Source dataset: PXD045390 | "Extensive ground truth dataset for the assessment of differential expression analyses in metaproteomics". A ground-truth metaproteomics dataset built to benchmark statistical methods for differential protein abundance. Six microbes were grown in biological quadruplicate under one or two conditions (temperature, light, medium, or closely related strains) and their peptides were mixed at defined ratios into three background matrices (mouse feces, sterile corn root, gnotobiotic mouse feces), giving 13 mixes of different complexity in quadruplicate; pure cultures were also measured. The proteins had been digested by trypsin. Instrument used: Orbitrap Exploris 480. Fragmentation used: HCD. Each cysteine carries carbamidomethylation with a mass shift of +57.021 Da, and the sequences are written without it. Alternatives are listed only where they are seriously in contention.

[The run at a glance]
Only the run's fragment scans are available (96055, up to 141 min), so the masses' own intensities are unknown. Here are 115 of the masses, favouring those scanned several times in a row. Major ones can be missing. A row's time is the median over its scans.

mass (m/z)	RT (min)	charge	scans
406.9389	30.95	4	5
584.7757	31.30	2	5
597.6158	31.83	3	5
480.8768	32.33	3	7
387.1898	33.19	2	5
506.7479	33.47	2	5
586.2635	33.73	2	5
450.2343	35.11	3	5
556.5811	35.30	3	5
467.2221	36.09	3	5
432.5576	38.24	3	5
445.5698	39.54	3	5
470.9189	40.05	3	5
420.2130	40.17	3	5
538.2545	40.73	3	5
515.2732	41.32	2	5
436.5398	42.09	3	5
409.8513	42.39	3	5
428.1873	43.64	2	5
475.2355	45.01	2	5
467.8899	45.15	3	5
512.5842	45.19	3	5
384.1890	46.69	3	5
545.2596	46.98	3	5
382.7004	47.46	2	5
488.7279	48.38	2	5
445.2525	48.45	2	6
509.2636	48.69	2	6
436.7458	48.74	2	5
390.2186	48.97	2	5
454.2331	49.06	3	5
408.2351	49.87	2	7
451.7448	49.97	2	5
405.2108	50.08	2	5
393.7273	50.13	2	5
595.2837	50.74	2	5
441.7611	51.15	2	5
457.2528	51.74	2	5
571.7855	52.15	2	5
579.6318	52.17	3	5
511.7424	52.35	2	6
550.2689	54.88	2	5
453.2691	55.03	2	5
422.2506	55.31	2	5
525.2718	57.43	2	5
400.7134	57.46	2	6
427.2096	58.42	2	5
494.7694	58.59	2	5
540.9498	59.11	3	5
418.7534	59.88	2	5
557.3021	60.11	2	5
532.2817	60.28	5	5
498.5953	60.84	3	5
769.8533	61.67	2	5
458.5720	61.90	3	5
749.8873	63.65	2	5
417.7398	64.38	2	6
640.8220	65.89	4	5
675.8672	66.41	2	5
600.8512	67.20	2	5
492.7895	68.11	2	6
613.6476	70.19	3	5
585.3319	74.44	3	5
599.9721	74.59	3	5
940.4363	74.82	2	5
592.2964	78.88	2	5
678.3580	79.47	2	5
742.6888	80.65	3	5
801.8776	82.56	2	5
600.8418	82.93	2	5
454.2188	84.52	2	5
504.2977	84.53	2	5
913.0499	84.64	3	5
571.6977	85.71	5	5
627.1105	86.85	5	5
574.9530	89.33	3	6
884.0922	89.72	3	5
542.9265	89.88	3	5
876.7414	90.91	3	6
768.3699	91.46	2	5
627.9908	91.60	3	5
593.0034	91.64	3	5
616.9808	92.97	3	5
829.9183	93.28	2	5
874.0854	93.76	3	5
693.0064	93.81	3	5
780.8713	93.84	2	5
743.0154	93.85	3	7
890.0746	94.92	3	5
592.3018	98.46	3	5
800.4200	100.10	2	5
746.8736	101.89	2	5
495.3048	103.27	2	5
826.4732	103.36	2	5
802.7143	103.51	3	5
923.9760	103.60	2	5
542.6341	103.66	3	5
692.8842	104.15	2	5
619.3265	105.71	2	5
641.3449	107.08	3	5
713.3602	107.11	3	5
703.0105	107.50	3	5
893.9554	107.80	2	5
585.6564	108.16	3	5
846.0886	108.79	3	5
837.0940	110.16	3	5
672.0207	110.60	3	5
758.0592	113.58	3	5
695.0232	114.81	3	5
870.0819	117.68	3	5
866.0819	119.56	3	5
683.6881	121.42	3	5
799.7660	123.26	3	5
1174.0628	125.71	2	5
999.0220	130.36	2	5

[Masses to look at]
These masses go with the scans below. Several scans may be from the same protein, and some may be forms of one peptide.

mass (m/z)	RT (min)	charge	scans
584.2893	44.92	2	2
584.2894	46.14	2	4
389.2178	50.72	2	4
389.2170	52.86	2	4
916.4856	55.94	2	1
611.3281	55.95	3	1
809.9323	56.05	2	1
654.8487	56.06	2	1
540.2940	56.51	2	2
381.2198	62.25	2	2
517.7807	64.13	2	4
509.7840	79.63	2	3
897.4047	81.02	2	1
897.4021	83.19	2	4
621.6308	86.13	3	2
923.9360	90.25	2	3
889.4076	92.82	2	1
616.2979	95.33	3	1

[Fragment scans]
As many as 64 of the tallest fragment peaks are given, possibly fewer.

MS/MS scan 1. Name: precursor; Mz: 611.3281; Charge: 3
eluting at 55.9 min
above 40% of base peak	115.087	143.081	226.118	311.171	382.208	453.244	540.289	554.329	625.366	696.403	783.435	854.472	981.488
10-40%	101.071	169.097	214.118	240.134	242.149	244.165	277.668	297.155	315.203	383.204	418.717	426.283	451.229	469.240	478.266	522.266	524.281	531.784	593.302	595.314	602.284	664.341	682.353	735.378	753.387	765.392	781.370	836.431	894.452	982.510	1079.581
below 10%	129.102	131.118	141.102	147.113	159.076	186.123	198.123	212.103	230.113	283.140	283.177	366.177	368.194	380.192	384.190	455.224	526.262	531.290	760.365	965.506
Hits:
1. AAAPAAAASAPQASAAPAAAPK (99%)
Source protein: Acetyltransferase component of pyruvate dehydrogenase complex (pdhC, Q1MH32, Rhizobium johnstonii)
Assignments: 101.071 -> imm Q | 115.087 -> a2+ | 129.102 -> y1-H2O+ | 141.102 -> int AP-CO | 143.081 -> b2+ | 147.113 -> y1+ | 159.076 -> int AS | 169.097 -> int AP | 186.123 -> a3+ | 198.123 -> int PQ-CO | 212.103 -> int AAS-H2O | 214.118 -> b3+ | 226.118 -> int PQ | 230.113 -> int AAS | 240.134 -> int AAP | 244.165 -> y2+ | 277.668 -> y6++ | 283.177 -> a4+ | 297.155 -> int APQ | 311.171 -> b4+ | 315.203 -> y3+ | 368.194 -> int APQA | 382.208 -> b5+ | 384.190 -> int SAPQ | 453.244 -> b6+ | 455.224 -> int PQASA | 469.240 -> int PAAAAS | 524.281 -> b7+ | 526.262 -> int PQASAA | 531.290 -> y12-H2O++ | 531.784 -> y12-NH3++ | 540.289 -> y12++ | 554.329 -> y6+ | 595.314 -> b8+ | 625.366 -> y7+ | 664.341 -> b9-H2O+ | 682.353 -> b9+ | 696.403 -> y8+ | 735.378 -> b10-H2O+ | 753.387 -> b10+ | 783.435 -> y9+ | 854.472 -> y10+ | 965.506 -> y11-NH3+ | 1079.581 -> y12+
Probable co-eluting peptide: IQSISTDPAYK (2+, m/z 611.82): 242.149 -> b2+ | 478.266 -> y4+ | 781.370 -> y7+ | 894.452 -> y8+ | 981.488 -> y9+

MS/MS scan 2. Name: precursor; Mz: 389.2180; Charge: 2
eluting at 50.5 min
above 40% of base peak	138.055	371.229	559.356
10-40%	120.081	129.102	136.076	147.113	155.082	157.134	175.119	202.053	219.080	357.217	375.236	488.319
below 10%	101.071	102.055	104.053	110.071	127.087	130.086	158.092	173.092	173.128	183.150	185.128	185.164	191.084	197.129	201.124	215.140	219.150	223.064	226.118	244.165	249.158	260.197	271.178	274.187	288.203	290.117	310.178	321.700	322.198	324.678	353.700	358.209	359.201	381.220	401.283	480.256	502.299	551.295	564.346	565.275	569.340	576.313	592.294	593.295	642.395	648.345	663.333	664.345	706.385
Hits:
1. AM[+15.9949]ALSLR (95%)
Source protein: Acetyltransferase component of pyruvate dehydrogenase complex (pdhC, Q1MH32, Rhizobium johnstonii)
Assignments: 104.053 -> imm M | 155.082 -> b2-CH4SO+ | 158.092 -> y1-NH3+ | 175.119 -> y1+ | 191.084 -> a2+ | 219.080 -> b2+ | 226.118 -> b3-CH4SO+ | 271.178 -> y2-NH3+ | 288.203 -> y2+ | 290.117 -> b3+ | 321.700 -> y6-CH4SO++ | 353.700 -> y6++ | 357.217 -> precursor-CH4SO++ | 358.209 -> y3-NH3+ | 375.236 -> y3+ | 488.319 -> y4+ | 559.356 -> y5+ | 642.395 -> y6-CH4SO+ | 706.385 -> y6+

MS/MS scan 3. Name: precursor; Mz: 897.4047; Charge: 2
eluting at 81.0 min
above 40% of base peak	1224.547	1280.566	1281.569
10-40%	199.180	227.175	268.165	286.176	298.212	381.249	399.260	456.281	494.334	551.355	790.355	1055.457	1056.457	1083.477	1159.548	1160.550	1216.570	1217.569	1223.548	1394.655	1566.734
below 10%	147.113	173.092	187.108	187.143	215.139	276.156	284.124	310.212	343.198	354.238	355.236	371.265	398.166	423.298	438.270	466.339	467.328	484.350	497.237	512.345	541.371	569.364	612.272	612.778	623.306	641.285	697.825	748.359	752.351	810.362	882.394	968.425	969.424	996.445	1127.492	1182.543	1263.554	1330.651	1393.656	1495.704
Hits:
1. DVPDANVSWTDSNM[+15.9949]VK (90%)
Source protein: Acetyltransferase component of pyruvate dehydrogenase complex (pdhC, Q1MH32, Rhizobium johnstonii)
Assignments: 147.113 -> y1+ | 187.108 -> a2+ | 790.355 -> y14++ | 810.362 -> y7+ | 996.445 -> y8+ | 1083.477 -> y9+ | 1182.543 -> y10+
Probable co-eluting peptide: ILATLGPASSEESM[+15.9949]IEK (2+, m/z 896.46): 227.175 -> b2+ | 276.156 -> y2+ | 298.212 -> b3+ | 399.260 -> b4+ | 512.345 -> b5+ | 569.364 -> b6+ | 623.306 -> y5+ | 752.351 -> y6+ | 968.425 -> y8+ | 1055.457 -> y9+ | 1223.548 -> y11+ | 1280.566 -> y12+ | 1393.656 -> y13+

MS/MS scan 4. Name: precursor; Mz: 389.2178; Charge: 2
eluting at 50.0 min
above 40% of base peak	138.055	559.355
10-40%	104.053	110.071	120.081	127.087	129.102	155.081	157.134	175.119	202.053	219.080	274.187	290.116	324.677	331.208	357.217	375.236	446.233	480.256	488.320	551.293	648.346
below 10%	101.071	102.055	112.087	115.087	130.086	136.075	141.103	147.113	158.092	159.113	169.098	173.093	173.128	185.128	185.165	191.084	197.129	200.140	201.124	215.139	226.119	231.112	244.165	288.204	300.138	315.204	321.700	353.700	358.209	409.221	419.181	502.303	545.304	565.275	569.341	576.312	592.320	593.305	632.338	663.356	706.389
Same precursor as scan 2 and at about the same time. The peaks in common include scan 2's b3+, y1+, y2+, y3+, y4+, y5+, y6+ and y6++.
Hits:
1. AM[+15.9949]ALSLR (95%)
Source protein: Acetyltransferase component of pyruvate dehydrogenase complex (pdhC, Q1MH32, Rhizobium johnstonii)
Assignments: 104.053 -> imm M | 112.087 -> imm R-NH3 | 155.081 -> b2-CH4SO+ | 158.092 -> y1-NH3+ | 175.119 -> y1+ | 191.084 -> a2+ | 219.080 -> b2+ | 226.119 -> b3-CH4SO+ | 288.204 -> y2+ | 290.116 -> b3+ | 321.700 -> y6-CH4SO++ | 353.700 -> y6++ | 357.217 -> precursor-CH4SO++ | 358.209 -> y3-NH3+ | 375.236 -> y3+ | 488.320 -> y4+ | 559.355 -> y5+ | 706.389 -> y6+
Probable co-eluting peptide: MPAAFSR (2+, m/z 390.20): 300.138 -> b3+ | 409.221 -> y3+ | 480.256 -> y4+ | 551.293 -> y5+ | 648.346 -> y6+

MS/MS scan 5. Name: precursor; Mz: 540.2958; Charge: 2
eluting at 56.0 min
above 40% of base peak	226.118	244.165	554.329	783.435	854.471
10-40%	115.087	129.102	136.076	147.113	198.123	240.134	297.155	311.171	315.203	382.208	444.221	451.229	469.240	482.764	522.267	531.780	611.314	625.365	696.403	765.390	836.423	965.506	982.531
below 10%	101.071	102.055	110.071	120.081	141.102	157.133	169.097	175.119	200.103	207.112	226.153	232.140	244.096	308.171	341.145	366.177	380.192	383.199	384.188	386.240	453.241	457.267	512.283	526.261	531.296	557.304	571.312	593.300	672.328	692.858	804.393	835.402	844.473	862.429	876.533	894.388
Relative to scan 1, the neutral mass is about 752.39 Da lighter. Shared peaks include scan 1's y1+, y2+, y3+, y6+, y7+, y8+, y9+ and y10+.
Hits:
1. PQASAAPAAAPK (99%)
Source protein: Acetyltransferase component of pyruvate dehydrogenase complex (pdhC, Q1MH32, Rhizobium johnstonii)
Assignments: 101.071 -> imm Q | 129.102 -> y1-H2O+ | 141.102 -> int AP-CO | 147.113 -> y1+ | 169.097 -> int AP | 198.123 -> a2+ | 200.103 -> int QA | 226.118 -> b2+ | 226.153 -> y2-H2O+ | 240.134 -> int AAP | 244.165 -> y2+ | 297.155 -> b3+ | 311.171 -> int AAPA | 315.203 -> y3+ | 366.177 -> b4-H2O+ | 384.188 -> b4+ | 386.240 -> y4+ | 482.764 -> y11-H2O++ | 526.261 -> b6+ | 531.296 -> precursor-H2O++ | 531.780 -> precursor-NH3++ | 554.329 -> y6+ | 625.365 -> y7+ | 696.403 -> y8+ | 765.390 -> b9+ | 783.435 -> y9+ | 836.423 -> b10+ | 854.471 -> y10+ | 965.506 -> y11-NH3+ | 982.531 -> y11+

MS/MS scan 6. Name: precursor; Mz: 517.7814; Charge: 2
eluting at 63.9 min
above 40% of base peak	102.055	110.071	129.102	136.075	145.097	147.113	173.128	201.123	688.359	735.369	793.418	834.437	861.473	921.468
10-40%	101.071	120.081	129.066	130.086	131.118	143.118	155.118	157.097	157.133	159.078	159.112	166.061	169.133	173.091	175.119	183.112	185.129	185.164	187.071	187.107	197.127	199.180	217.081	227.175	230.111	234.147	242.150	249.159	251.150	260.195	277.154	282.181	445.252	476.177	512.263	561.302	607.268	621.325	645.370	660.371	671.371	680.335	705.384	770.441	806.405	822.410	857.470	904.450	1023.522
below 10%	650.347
Hits:
1. LSVNDM[+15.9949]VIK (99%)
Source protein: Acetyltransferase component of pyruvate dehydrogenase complex (pdhC, Q1MH32, Rhizobium johnstonii)
Assignments: 129.102 -> y1-H2O+ | 130.086 -> y1-NH3+ | 147.113 -> y1+ | 173.128 -> a2+ | 183.112 -> b2-H2O+ | 201.123 -> b2+ | 260.195 -> y2+ | 282.181 -> b3-H2O+ | 476.177 -> int VNDM[+15.9949] | 621.325 -> y5+ | 671.371 -> y6-CH4SO+ | 735.369 -> y6+ | 770.441 -> y7-CH4SO+ | 834.437 -> y7+ | 857.470 -> y8-CH4SO+ | 904.450 -> y8-NH3+ | 921.468 -> y8+

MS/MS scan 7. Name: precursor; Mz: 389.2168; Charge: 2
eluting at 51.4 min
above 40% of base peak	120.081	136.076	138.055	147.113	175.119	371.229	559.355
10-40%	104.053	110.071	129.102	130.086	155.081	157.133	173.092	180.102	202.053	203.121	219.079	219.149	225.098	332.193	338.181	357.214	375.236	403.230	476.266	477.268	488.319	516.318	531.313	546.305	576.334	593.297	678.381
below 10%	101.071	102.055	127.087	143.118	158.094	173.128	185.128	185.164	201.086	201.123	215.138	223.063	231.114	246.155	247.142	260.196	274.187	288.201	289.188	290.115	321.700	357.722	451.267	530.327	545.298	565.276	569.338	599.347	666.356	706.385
The same precursor as scan 4. Shared peaks include scan 4's b2+, b3+, y1+, y2+, y3+, y4+, y5+ and y6+.
Hits:
1. AM[+15.9949]ALSLR (95%)
Source protein: Acetyltransferase component of pyruvate dehydrogenase complex (pdhC, Q1MH32, Rhizobium johnstonii)
Assignments: 104.053 -> imm M | 155.081 -> b2-CH4SO+ | 158.094 -> y1-NH3+ | 175.119 -> y1+ | 219.079 -> b2+ | 288.201 -> y2+ | 290.115 -> b3+ | 375.236 -> y3+ | 488.319 -> y4+ | 559.355 -> y5+ | 706.385 -> y6+

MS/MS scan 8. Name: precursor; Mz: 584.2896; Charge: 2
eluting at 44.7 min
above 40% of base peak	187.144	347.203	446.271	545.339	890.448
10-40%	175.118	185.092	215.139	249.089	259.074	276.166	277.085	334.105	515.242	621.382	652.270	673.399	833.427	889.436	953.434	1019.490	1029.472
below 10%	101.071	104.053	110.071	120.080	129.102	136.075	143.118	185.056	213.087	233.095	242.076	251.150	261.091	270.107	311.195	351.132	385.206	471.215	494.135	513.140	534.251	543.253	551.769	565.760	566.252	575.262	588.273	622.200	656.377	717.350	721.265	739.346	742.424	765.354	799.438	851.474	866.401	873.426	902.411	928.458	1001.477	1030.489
Hits:
1. TLSTISNEM[+15.9949]R (99%)
Source protein: Acetyltransferase component of pyruvate dehydrogenase complex (pdhC, Q1MH32, Rhizobium johnstonii)
Assignments: 104.053 -> imm M | 175.118 -> y1+ | 187.144 -> a2+ | 215.139 -> b2+ | 385.206 -> b4-H2O+ | 588.273 -> y5-CH4SO+ | 652.270 -> y5+ | 765.354 -> y6+ | 866.401 -> y7+ | 889.436 -> y8-CH4SO+ | 953.434 -> y8+
Probable co-eluting peptide: M[+15.9949]EGCQVVATR (2+, m/z 583.77): 276.166 -> y2+ | 277.085 -> b2+ | 334.105 -> b3+ | 347.203 -> y3+ | 446.271 -> y4+ | 494.135 -> b4+ | 545.339 -> y5+ | 673.399 -> y6+ | 721.265 -> b6+ | 833.427 -> y7+ | 890.448 -> y8+ | 1019.490 -> y9+

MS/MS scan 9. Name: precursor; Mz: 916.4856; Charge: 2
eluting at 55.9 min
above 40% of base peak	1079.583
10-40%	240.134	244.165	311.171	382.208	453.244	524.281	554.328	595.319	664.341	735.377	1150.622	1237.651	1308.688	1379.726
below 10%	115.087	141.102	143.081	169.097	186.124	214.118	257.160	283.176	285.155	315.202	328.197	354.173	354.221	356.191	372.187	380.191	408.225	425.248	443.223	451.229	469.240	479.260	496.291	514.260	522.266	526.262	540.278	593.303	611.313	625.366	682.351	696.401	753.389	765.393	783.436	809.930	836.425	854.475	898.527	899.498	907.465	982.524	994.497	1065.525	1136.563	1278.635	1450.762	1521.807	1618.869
Same neutral mass as scan 1, at another charge and at about the same time. Recurring here: scan 1's y2+, y3+, y6+, y7+, y8+, y9+, y10+ and y12+.
Hits:
1. AAAPAAAASAPQASAAPAAAPK (99%)
Source protein: Acetyltransferase component of pyruvate dehydrogenase complex (pdhC, Q1MH32, Rhizobium johnstonii)
Assignments: 115.087 -> a2+ | 141.102 -> int AP-CO | 143.081 -> b2+ | 169.097 -> int AP | 186.124 -> a3+ | 214.118 -> b3+ | 240.134 -> int AAP | 244.165 -> y2+ | 283.176 -> a4+ | 285.155 -> int AAAA | 311.171 -> b4+ | 315.202 -> y3+ | 382.208 -> b5+ | 408.225 -> int PAAAP | 425.248 -> a6+ | 453.244 -> b6+ | 469.240 -> int PAAAAS | 496.291 -> a7+ | 524.281 -> b7+ | 526.262 -> int PQASAA | 554.328 -> y6+ | 595.319 -> b8+ | 625.366 -> y7+ | 664.341 -> b9-H2O+ | 682.351 -> b9+ | 696.401 -> y8+ | 735.377 -> b10-H2O+ | 753.389 -> b10+ | 783.436 -> y9+ | 809.930 -> y19++ | 854.475 -> y10+ | 982.524 -> y11+ | 1079.583 -> y12+ | 1136.563 -> b14+ | 1150.622 -> y13+ | 1237.651 -> y14+ | 1278.635 -> b16+ | 1308.688 -> y15+ | 1379.726 -> y16+ | 1450.762 -> y17+ | 1521.807 -> y18+

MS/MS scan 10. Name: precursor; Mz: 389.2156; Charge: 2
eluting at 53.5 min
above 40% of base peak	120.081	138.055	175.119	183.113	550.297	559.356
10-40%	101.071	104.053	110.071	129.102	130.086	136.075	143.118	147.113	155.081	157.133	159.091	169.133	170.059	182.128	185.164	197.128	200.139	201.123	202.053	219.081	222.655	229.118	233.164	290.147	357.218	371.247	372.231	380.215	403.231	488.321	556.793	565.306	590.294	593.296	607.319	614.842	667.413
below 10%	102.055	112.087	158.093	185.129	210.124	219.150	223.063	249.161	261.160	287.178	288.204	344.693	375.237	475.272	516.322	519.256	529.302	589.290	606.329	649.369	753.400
Same precursor as scan 7, but 2 min later. Recurring here: scan 7's b2+, y1+, y2+, y3+, y4+ and y5+.
Hits:
1. AM[+15.9949]ALSLR (85%)
Source protein: Acetyltransferase component of pyruvate dehydrogenase complex (pdhC, Q1MH32, Rhizobium johnstonii)
Assignments: 104.053 -> imm M | 112.087 -> imm R-NH3 | 155.081 -> b2-CH4SO+ | 158.093 -> y1-NH3+ | 175.119 -> y1+ | 219.081 -> b2+ | 288.204 -> y2+ | 344.693 -> y6-H2O++ | 357.218 -> precursor-CH4SO++ | 375.237 -> y3+ | 380.215 -> precursor-H2O++ | 488.321 -> y4+ | 559.356 -> y5+

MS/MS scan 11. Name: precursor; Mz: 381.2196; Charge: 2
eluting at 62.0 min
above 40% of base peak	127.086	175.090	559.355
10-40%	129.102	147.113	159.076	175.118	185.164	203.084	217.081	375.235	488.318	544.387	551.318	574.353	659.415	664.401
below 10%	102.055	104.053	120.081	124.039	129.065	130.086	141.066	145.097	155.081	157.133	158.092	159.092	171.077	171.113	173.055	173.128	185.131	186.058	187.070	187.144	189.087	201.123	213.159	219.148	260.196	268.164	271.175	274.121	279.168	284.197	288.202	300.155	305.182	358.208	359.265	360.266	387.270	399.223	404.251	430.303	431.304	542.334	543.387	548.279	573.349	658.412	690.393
Relative to scan 10, this peptide measures about 15.99 Da lighter. The peaks in common include that scan's y1+, y2+, y3+, y4+ and y5+. Moved by the same mass: that scan's b2+ to 203.084.
Hits:
1. AMALSLR (95%)
Source protein: Acetyltransferase component of pyruvate dehydrogenase complex (pdhC, Q1MH32, Rhizobium johnstonii)
Assignments: 104.053 -> imm M | 158.092 -> y1-NH3+ | 173.128 -> int LS-CO | 175.090 -> a2+ | 175.118 -> y1+ | 201.123 -> int LS | 203.084 -> b2+ | 271.175 -> y2-NH3+ | 274.121 -> b3+ | 288.202 -> y2+ | 358.208 -> y3-NH3+ | 375.235 -> y3+ | 488.318 -> y4+ | 542.334 -> y5-NH3+ | 559.355 -> y5+ | 690.393 -> y6+
Probable co-eluting peptide: TDIAVIK (2+, m/z 380.23): 147.113 -> y1+ | 217.081 -> b2+ | 260.196 -> y2+ | 359.265 -> y3+ | 430.303 -> y4+ | 543.387 -> y5+ | 658.412 -> y6+

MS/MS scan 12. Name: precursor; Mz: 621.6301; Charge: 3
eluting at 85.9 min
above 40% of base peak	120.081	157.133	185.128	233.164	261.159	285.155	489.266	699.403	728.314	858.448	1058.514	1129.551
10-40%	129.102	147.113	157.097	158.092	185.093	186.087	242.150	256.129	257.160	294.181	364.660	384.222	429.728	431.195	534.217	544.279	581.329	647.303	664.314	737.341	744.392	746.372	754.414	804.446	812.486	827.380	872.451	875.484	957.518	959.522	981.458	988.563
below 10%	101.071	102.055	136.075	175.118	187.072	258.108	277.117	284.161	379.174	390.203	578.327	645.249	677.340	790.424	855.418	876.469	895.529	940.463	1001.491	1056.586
Hits:
1. LFEPGSYELVPHDGM[+15.9949]R (99%)
Source protein: Acetyltransferase component of pyruvate dehydrogenase complex (pdhC, Q1MH32, Rhizobium johnstonii)
Assignments: 102.055 -> imm E | 120.081 -> imm F | 136.075 -> imm Y | 158.092 -> y1-NH3+ | 175.118 -> y1+ | 233.164 -> a2+ | 261.159 -> b2+ | 364.660 -> y6++ | 379.174 -> y3+ | 390.203 -> b3+ | 534.217 -> int PGSYE | 544.279 -> b5+ | 647.303 -> int PGSYEL | 664.314 -> y6-CH4SO+ | 728.314 -> y6+ | 737.341 -> y13++ | 827.380 -> y7+ | 876.469 -> y8-CH4SO+ | 940.463 -> y8+
Probable co-eluting peptide: NAVVPLVDVCR (2+, m/z 621.34): 186.087 -> b2+ | 285.155 -> b3+ | 384.222 -> b4+ | 858.448 -> y7+ | 957.518 -> y8+ | 1056.586 -> y9+

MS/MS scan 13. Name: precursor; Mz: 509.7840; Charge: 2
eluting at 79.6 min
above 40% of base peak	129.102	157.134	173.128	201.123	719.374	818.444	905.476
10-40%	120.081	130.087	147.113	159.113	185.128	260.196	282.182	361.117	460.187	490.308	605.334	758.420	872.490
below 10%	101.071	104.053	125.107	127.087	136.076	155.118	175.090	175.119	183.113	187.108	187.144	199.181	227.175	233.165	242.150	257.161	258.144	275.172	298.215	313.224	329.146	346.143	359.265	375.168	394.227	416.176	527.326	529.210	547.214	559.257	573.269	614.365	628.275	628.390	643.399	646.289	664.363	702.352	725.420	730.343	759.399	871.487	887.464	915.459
Compared with scan 6, this peptide measures about 15.99 Da lighter. The peaks in common include scan 6's b2+, y1+ and y2+. Shifted by that mass: scan 6's y5+ to 605.334, y6+ to 719.374, y7+ to 818.444, y8+ to 905.476.
Hits:
1. LSVNDMVIK (99%)
Source protein: Acetyltransferase component of pyruvate dehydrogenase complex (pdhC, Q1MH32, Rhizobium johnstonii)
Assignments: 104.053 -> imm M | 129.102 -> y1-H2O+ | 130.087 -> y1-NH3+ | 147.113 -> y1+ | 159.113 -> int SV-CO | 173.128 -> a2+ | 183.113 -> b2-H2O+ | 187.108 -> int SV | 201.123 -> b2+ | 260.196 -> y2+ | 282.182 -> b3-H2O+ | 329.146 -> int VND | 346.143 -> int DMV | 359.265 -> y3+ | 361.117 -> int NDM | 416.176 -> int SVND | 460.187 -> int VNDM | 490.308 -> y4+ | 605.334 -> y5+ | 702.352 -> y6-NH3+ | 719.374 -> y6+ | 818.444 -> y7+ | 887.464 -> y8-H2O+ | 905.476 -> y8+

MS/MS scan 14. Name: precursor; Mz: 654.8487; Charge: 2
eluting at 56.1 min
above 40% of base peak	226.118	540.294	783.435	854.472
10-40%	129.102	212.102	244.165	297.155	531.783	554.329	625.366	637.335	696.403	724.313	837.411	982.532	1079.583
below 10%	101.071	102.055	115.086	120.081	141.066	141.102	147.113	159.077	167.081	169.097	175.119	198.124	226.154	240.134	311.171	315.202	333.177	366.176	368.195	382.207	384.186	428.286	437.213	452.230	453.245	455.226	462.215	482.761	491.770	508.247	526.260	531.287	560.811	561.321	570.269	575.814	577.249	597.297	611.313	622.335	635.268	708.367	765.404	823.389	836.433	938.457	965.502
Compared with scan 5, this peptide measures about 229.11 Da heavier. Shared peaks include scan 5's y2+, y3+, y6+, y7+, y8+, y9+, y10+ and y11+. Shifted by that mass: that scan's b2+ to 455.226 (b5+ here), b3+ to 526.260 (b6+ here).
Hits:
1. ASAPQASAAPAAAPK (99%)
Source protein: Acetyltransferase component of pyruvate dehydrogenase complex (pdhC, Q1MH32, Rhizobium johnstonii)
Assignments: 101.071 -> imm Q | 129.102 -> y1-H2O+ | 141.066 -> b2-H2O+ | 141.102 -> int AP-CO | 147.113 -> y1+ | 159.077 -> b2+ | 169.097 -> int AP | 198.124 -> int PQ-CO | 212.102 -> b3-H2O+ | 226.118 -> int PQ | 226.154 -> y2-H2O+ | 240.134 -> int AAP | 244.165 -> y2+ | 297.155 -> int APQ | 311.171 -> int AAPA | 315.202 -> y3+ | 368.195 -> int APQA | 384.186 -> int SAPQ | 437.213 -> b5-H2O+ | 455.226 -> b5+ | 482.761 -> y11-H2O++ | 491.770 -> y11++ | 508.247 -> b6-H2O+ | 526.260 -> b6+ | 531.287 -> y12-H2O++ | 531.783 -> y12-NH3++ | 540.294 -> y12++ | 554.329 -> y6+ | 575.814 -> y13++ | 625.366 -> y7+ | 696.403 -> y8+ | 783.435 -> y9+ | 854.472 -> y10+ | 965.502 -> y11-NH3+ | 982.532 -> y11+ | 1079.583 -> y12+

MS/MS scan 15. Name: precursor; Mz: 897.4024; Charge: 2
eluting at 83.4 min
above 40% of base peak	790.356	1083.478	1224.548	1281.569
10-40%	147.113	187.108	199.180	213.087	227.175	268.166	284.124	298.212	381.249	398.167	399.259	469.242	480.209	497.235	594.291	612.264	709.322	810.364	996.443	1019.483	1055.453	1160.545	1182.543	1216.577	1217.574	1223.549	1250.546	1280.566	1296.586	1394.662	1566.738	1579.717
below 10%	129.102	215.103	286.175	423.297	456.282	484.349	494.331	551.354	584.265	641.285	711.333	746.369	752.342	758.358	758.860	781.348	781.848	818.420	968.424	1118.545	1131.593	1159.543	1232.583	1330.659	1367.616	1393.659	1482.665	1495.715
Same precursor as scan 3, but 2 min later. Shared peaks include scan 3's y1+, y7+, y8+, y9+, y10+ and y14++.
Hits:
1. DVPDANVSWTDSNM[+15.9949]VK (99%)
Source protein: Acetyltransferase component of pyruvate dehydrogenase complex (pdhC, Q1MH32, Rhizobium johnstonii)
Assignments: 129.102 -> y1-H2O+ | 147.113 -> y1+ | 187.108 -> a2+ | 215.103 -> b2+ | 284.124 -> int PDA | 398.167 -> int PDAN | 480.209 -> b5-H2O+ | 497.235 -> int PDANV | 584.265 -> a6+ | 594.291 -> y5+ | 612.264 -> b6+ | 709.322 -> y6+ | 711.333 -> b7+ | 746.369 -> y7-CH4SO+ | 758.358 -> y14-CH4SO++ | 758.860 -> y14-CH4SO++ 13C | 781.848 -> y14-NH3++ | 790.356 -> y14++ | 810.364 -> y7+ | 996.443 -> y8+ | 1019.483 -> y9-CH4SO+ | 1083.478 -> y9+ | 1118.545 -> y10-CH4SO+ | 1182.543 -> y10+ | 1232.583 -> y11-CH4SO+ | 1296.586 -> y11+ | 1367.616 -> y12+ | 1482.665 -> y13+ | 1579.717 -> y14+
Probable co-eluting peptide: ILATLGPASSEESM[+15.9949]IEK (2+, m/z 896.45): 227.175 -> b2+ | 298.212 -> b3+ | 399.259 -> b4+ | 968.424 -> y8+ | 1055.453 -> y9+ | 1223.549 -> y11+ | 1280.566 -> y12+ | 1393.659 -> y13+

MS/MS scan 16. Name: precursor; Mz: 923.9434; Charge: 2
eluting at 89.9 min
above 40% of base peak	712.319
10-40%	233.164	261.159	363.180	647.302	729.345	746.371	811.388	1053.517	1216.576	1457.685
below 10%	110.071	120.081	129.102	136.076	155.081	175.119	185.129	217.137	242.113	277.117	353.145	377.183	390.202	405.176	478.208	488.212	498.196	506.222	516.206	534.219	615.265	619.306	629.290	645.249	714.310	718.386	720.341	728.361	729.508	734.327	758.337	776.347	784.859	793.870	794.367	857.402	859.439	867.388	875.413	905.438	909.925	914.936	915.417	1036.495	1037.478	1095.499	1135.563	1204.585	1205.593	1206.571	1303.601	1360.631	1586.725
Compared with scan 12, this peptide measures about 16.00 Da lighter. The peaks in common include that scan's b2+, b3+ and y1+. Shifted by that mass, divided by the ion's charge: that scan's y3+ to 363.180, y6+ to 712.319, y7+ to 811.388, y13++ to 729.345.
Hits:
1. LFEPGSYELVPHDGMR (99%)
Source protein: Acetyltransferase component of pyruvate dehydrogenase complex (pdhC, Q1MH32, Rhizobium johnstonii)
Assignments: 110.071 -> imm H | 120.081 -> imm F | 136.076 -> imm Y | 155.081 -> int PG | 175.119 -> y1+ | 233.164 -> a2+ | 242.113 -> int PGS | 261.159 -> b2+ | 277.117 -> int FE | 363.180 -> y3+ | 390.202 -> b3+ | 405.176 -> int PGSY | 478.208 -> y4+ | 534.219 -> int PGSYE | 615.265 -> y5+ | 647.302 -> int PGSYEL | 712.319 -> y6+ | 720.341 -> y13-H2O++ | 729.345 -> y13++ | 784.859 -> y14-H2O++ | 793.870 -> y14++ | 794.367 -> b7+ | 811.388 -> y7+ | 914.936 -> precursor-H2O++ | 1036.495 -> b9+ | 1053.517 -> y9+ | 1135.563 -> b10+ | 1216.576 -> y10+ | 1303.601 -> y11+ | 1360.631 -> y12+ | 1457.685 -> y13+ | 1586.725 -> y14+

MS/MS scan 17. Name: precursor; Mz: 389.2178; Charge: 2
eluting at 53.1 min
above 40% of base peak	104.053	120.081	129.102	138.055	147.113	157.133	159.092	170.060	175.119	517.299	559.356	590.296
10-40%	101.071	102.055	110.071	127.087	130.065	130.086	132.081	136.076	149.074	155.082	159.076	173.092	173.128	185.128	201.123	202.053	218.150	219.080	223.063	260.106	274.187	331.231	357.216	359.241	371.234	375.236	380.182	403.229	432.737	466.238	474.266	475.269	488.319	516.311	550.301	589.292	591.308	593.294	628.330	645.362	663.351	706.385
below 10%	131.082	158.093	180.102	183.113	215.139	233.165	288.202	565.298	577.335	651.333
The same precursor as scan 4, but 3 min later. Recurring here: scan 4's b2+, y1+, y2+, y3+, y4+, y5+ and y6+.
Hits:
1. AM[+15.9949]ALSLR (95%)
Source protein: Acetyltransferase component of pyruvate dehydrogenase complex (pdhC, Q1MH32, Rhizobium johnstonii)
Assignments: 104.053 -> imm M | 155.082 -> b2-CH4SO+ | 158.093 -> y1-NH3+ | 175.119 -> y1+ | 219.080 -> b2+ | 288.202 -> y2+ | 357.216 -> precursor-CH4SO++ | 375.236 -> y3+ | 488.319 -> y4+ | 559.356 -> y5+ | 706.385 -> y6+

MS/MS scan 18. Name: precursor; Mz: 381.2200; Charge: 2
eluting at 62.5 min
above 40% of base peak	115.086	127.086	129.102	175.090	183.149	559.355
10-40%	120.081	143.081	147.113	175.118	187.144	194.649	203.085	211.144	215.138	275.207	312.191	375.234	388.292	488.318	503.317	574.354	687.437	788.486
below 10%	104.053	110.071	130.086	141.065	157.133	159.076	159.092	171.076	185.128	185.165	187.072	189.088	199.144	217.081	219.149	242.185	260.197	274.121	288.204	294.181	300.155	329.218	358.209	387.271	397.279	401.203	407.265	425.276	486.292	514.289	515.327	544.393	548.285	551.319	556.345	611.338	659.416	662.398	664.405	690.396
The same precursor as scan 11 and at about the same time. Recurring here: that scan's b2+, b3+, y1+, y2+, y3+, y4+, y5+ and y6+.
Hits:
1. AMALSLR (95%)
Source protein: Acetyltransferase component of pyruvate dehydrogenase complex (pdhC, Q1MH32, Rhizobium johnstonii)
Assignments: 104.053 -> imm M | 175.090 -> a2+ | 175.118 -> y1+ | 203.085 -> b2+ | 274.121 -> b3+ | 288.204 -> y2+ | 358.209 -> y3-NH3+ | 375.234 -> y3+ | 488.318 -> y4+ | 559.355 -> y5+ | 690.396 -> y6+
Probable co-eluting peptide: AAPLTIADLKK (3+, m/z 380.90): 143.081 -> b2+ | 147.113 -> y1+ | 275.207 -> y2+ | 388.292 -> y3+ | 503.317 -> y4+ | 574.354 -> y5+ | 687.437 -> y6+ | 788.486 -> y7+

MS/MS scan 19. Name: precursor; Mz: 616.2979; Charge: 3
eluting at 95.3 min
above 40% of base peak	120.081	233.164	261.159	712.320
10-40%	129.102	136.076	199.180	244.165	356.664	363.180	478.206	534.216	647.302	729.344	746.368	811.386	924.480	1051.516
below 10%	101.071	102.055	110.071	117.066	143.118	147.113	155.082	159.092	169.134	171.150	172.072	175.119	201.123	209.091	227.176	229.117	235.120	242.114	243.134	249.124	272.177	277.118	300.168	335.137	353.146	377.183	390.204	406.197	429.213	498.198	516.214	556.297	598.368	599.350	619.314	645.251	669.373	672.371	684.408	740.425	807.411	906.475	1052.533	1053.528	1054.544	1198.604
The same neutral mass as scan 16, in a different charge state, but 5 min later. Recurring here: that scan's b2+, b3+, y1+, y3+, y4+, y6+, y7+ and y13++.
Hits:
1. LFEPGSYELVPHDGMR (99%)
Source protein: Acetyltransferase component of pyruvate dehydrogenase complex (pdhC, Q1MH32, Rhizobium johnstonii)
Assignments: 102.055 -> imm E | 110.071 -> imm H | 120.081 -> imm F | 136.076 -> imm Y | 155.082 -> int PG | 175.119 -> y1+ | 233.164 -> a2+ | 235.120 -> int PH | 242.114 -> int PGS | 243.134 -> int EL | 249.124 -> int FE-CO | 261.159 -> b2+ | 277.118 -> int FE | 356.664 -> y6++ | 363.180 -> y3+ | 390.204 -> b3+ | 406.197 -> y7++ | 478.206 -> y4+ | 534.216 -> int PGSYE | 647.302 -> int PGSYEL | 712.320 -> y6+ | 729.344 -> y13++ | 811.386 -> y7+ | 924.480 -> y8+

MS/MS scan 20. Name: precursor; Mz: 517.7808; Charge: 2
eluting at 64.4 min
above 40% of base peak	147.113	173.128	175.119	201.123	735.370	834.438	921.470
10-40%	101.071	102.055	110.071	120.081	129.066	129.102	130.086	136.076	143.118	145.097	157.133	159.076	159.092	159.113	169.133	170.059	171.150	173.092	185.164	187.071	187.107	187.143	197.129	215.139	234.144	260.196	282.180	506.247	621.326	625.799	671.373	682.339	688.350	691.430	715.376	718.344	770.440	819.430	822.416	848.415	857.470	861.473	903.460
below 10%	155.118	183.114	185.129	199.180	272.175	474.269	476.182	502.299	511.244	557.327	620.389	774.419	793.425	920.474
The same precursor as scan 6 and at about the same time. Recurring here: scan 6's b2+, y1+, y2+, y5+, y6+, y7+ and y8+.
Hits:
1. LSVNDM[+15.9949]VIK (99%)
Source protein: Acetyltransferase component of pyruvate dehydrogenase complex (pdhC, Q1MH32, Rhizobium johnstonii)
Assignments: 129.102 -> y1-H2O+ | 130.086 -> y1-NH3+ | 147.113 -> y1+ | 159.113 -> int SV-CO | 173.128 -> a2+ | 183.114 -> b2-H2O+ | 187.107 -> int SV | 201.123 -> b2+ | 260.196 -> y2+ | 282.180 -> b3-H2O+ | 476.182 -> int VNDM[+15.9949] | 557.327 -> y5-CH4SO+ | 621.326 -> y5+ | 671.373 -> y6-CH4SO+ | 718.344 -> y6-NH3+ | 735.370 -> y6+ | 770.440 -> y7-CH4SO+ | 834.438 -> y7+ | 857.470 -> y8-CH4SO+ | 903.460 -> y8-H2O+ | 921.470 -> y8+

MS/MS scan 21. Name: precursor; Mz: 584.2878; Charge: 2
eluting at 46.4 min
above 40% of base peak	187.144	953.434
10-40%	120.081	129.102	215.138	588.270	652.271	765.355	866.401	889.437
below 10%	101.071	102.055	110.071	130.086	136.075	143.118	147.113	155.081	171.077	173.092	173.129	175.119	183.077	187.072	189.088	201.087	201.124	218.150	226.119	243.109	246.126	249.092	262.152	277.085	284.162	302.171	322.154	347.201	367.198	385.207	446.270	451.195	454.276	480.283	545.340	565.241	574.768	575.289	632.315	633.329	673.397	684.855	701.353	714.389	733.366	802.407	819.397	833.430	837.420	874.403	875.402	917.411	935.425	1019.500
Same precursor as scan 8, but 2 min later. Shared peaks include scan 8's b2+, y1+, y5+, y6+, y7+ and y8+.
Hits:
1. TLSTISNEM[+15.9949]R (99%)
Source protein: Acetyltransferase component of pyruvate dehydrogenase complex (pdhC, Q1MH32, Rhizobium johnstonii)
Assignments: 102.055 -> imm E | 171.077 -> int ST-H2O | 173.129 -> int LS-CO | 175.119 -> y1+ | 187.144 -> a2+ | 189.088 -> int ST | 201.124 -> int LS | 215.138 -> b2+ | 249.092 -> int EM[+15.9949]-CO | 277.085 -> int EM[+15.9949] | 284.162 -> b3-H2O+ | 302.171 -> b3+ | 322.154 -> y2+ | 385.207 -> b4-H2O+ | 451.195 -> y3+ | 565.241 -> y4+ | 588.270 -> y5-CH4SO+ | 652.271 -> y5+ | 701.353 -> y6-CH4SO+ | 765.355 -> y6+ | 802.407 -> y7-CH4SO+ | 866.401 -> y7+ | 889.437 -> y8-CH4SO+ | 935.425 -> y8-H2O+ | 953.434 -> y8+

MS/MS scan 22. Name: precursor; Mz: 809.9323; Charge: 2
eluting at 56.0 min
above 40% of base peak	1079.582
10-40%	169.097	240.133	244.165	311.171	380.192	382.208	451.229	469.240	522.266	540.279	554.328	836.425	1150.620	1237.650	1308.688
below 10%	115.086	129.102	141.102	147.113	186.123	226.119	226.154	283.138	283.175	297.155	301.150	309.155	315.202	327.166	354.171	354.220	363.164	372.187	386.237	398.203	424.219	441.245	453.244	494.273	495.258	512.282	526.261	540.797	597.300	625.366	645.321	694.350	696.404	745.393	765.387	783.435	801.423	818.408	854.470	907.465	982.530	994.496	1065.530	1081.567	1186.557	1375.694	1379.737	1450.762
Compared with scan 9, the neutral mass is about 213.11 Da lighter. Shared peaks include that scan's y10+, y11+, y12+, y13+, y14+, y15+, y16+ and y17+. Shifted by that mass: scan 9's b5+ to 169.097 (b2+ here), b6+ to 240.133 (b3+ here), b7+ to 311.171 (b4+ here), b8+ to 382.208 (b5+ here), b9+ to 469.240 (b6+ here).
Hits:
1. PAAAASAPQASAAPAAAPK (99%)
Source protein: Acetyltransferase component of pyruvate dehydrogenase complex (pdhC, Q1MH32, Rhizobium johnstonii)
Assignments: 129.102 -> y1-H2O+ | 141.102 -> a2+ | 147.113 -> y1+ | 169.097 -> b2+ | 226.119 -> int PQ | 226.154 -> y2-H2O+ | 240.133 -> b3+ | 244.165 -> y2+ | 283.175 -> a4+ | 297.155 -> int APQ | 301.150 -> int AAAS | 311.171 -> b4+ | 315.202 -> y3+ | 327.166 -> int ASAP | 382.208 -> b5+ | 386.237 -> y4+ | 441.245 -> a6+ | 451.229 -> b6-H2O+ | 469.240 -> b6+ | 512.282 -> a7+ | 522.266 -> b7-H2O+ | 526.261 -> int PQASAA | 540.279 -> b7+ | 554.328 -> y6+ | 625.366 -> y7+ | 696.404 -> y8+ | 765.387 -> b9+ | 783.435 -> y9+ | 801.423 -> precursor-NH3++ | 818.408 -> b10-H2O+ | 836.425 -> b10+ | 854.470 -> y10+ | 982.530 -> y11+ | 994.496 -> b12+ | 1065.530 -> b13+ | 1079.582 -> y12+ | 1150.620 -> y13+ | 1237.650 -> y14+ | 1308.688 -> y15+ | 1375.694 -> b17+ | 1379.737 -> y16+ | 1450.762 -> y17+

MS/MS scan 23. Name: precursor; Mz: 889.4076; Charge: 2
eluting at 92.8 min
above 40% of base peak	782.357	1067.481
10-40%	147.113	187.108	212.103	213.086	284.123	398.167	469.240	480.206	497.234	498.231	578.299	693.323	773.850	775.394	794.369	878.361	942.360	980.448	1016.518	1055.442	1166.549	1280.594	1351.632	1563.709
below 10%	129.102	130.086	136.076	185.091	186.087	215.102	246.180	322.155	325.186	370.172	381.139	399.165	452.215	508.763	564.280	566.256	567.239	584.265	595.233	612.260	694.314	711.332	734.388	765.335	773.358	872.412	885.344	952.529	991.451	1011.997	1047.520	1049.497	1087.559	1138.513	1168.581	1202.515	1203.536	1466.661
Relative to scan 15, this peptide measures about 15.99 Da lighter. The peaks in common include scan 15's b2+, b6+, b7+ and y1+. Moved by the same mass: scan 15's y5+ to 578.299, y6+ to 693.323, y7+ to 794.369, y8+ to 980.448, y9+ to 1067.481.
Hits:
1. DVPDANVSWTDSNMVK (99%)
Source protein: Acetyltransferase component of pyruvate dehydrogenase complex (pdhC, Q1MH32, Rhizobium johnstonii)
Assignments: 129.102 -> y1-H2O+ | 130.086 -> y1-NH3+ | 147.113 -> y1+ | 185.091 -> int PD-CO | 186.087 -> int AN | 187.108 -> a2+ | 213.086 -> int PD | 215.102 -> b2+ | 246.180 -> y2+ | 284.123 -> int PDA | 398.167 -> int PDAN | 480.206 -> b5-H2O+ | 497.234 -> int PDANV | 578.299 -> y5+ | 584.265 -> a6+ | 595.233 -> b6-NH3+ | 612.260 -> b6+ | 693.323 -> y6+ | 711.332 -> b7+ | 773.358 -> y14-H2O++ | 773.850 -> y14-NH3++ | 782.357 -> y14++ | 794.369 -> y7+ | 980.448 -> y8+ | 1067.481 -> y9+ | 1166.549 -> y10+ | 1280.594 -> y11+ | 1351.632 -> y12+ | 1466.661 -> y13+ | 1563.709 -> y14+
Probable co-eluting peptide: LDPNWNGGDYYTGQAPNAGLAQAM[+15.9949]K (3+, m/z 890.07): 564.280 -> y5+ | 734.388 -> y7+ | 1016.518 -> y10+ | 1087.559 -> y11+

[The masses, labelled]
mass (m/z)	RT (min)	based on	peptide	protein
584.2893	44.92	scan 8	TLSTISNEM[+15.9949]R	pdhC
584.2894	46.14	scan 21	TLSTISNEM[+15.9949]R	pdhC
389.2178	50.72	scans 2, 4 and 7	AM[+15.9949]ALSLR	pdhC
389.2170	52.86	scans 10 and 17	AM[+15.9949]ALSLR	pdhC
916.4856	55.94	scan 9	AAAPAAAASAPQASAAPAAAPK	pdhC
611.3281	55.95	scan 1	AAAPAAAASAPQASAAPAAAPK	pdhC
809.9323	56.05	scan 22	PAAAASAPQASAAPAAAPK	pdhC
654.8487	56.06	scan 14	ASAPQASAAPAAAPK	pdhC
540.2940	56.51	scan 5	PQASAAPAAAPK	pdhC
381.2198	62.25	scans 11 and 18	AMALSLR	pdhC
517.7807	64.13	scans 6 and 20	LSVNDM[+15.9949]VIK	pdhC
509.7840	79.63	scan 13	LSVNDMVIK	pdhC
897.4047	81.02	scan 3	DVPDANVSWTDSNM[+15.9949]VK	pdhC
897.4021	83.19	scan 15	DVPDANVSWTDSNM[+15.9949]VK	pdhC
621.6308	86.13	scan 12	LFEPGSYELVPHDGM[+15.9949]R	pdhC
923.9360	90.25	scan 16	LFEPGSYELVPHDGMR	pdhC
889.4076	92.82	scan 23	DVPDANVSWTDSNMVK	pdhC
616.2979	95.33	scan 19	LFEPGSYELVPHDGMR	pdhC

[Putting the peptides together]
- Scans 1, 2, 3, 4, 5, 6, 7, 8, 9, 10, 11, 12, 13, 14, 15, 16, 17, 18, 19, 20, 21, 22 and 23: 9 peptides of Acetyltransferase component of pyruvate dehydrogenase complex (pdhC, Q1MH32, Rhizobium johnstonii). These scans cover residues 184-205, 215-230, 280-311 and 339-348 of its 451 residues.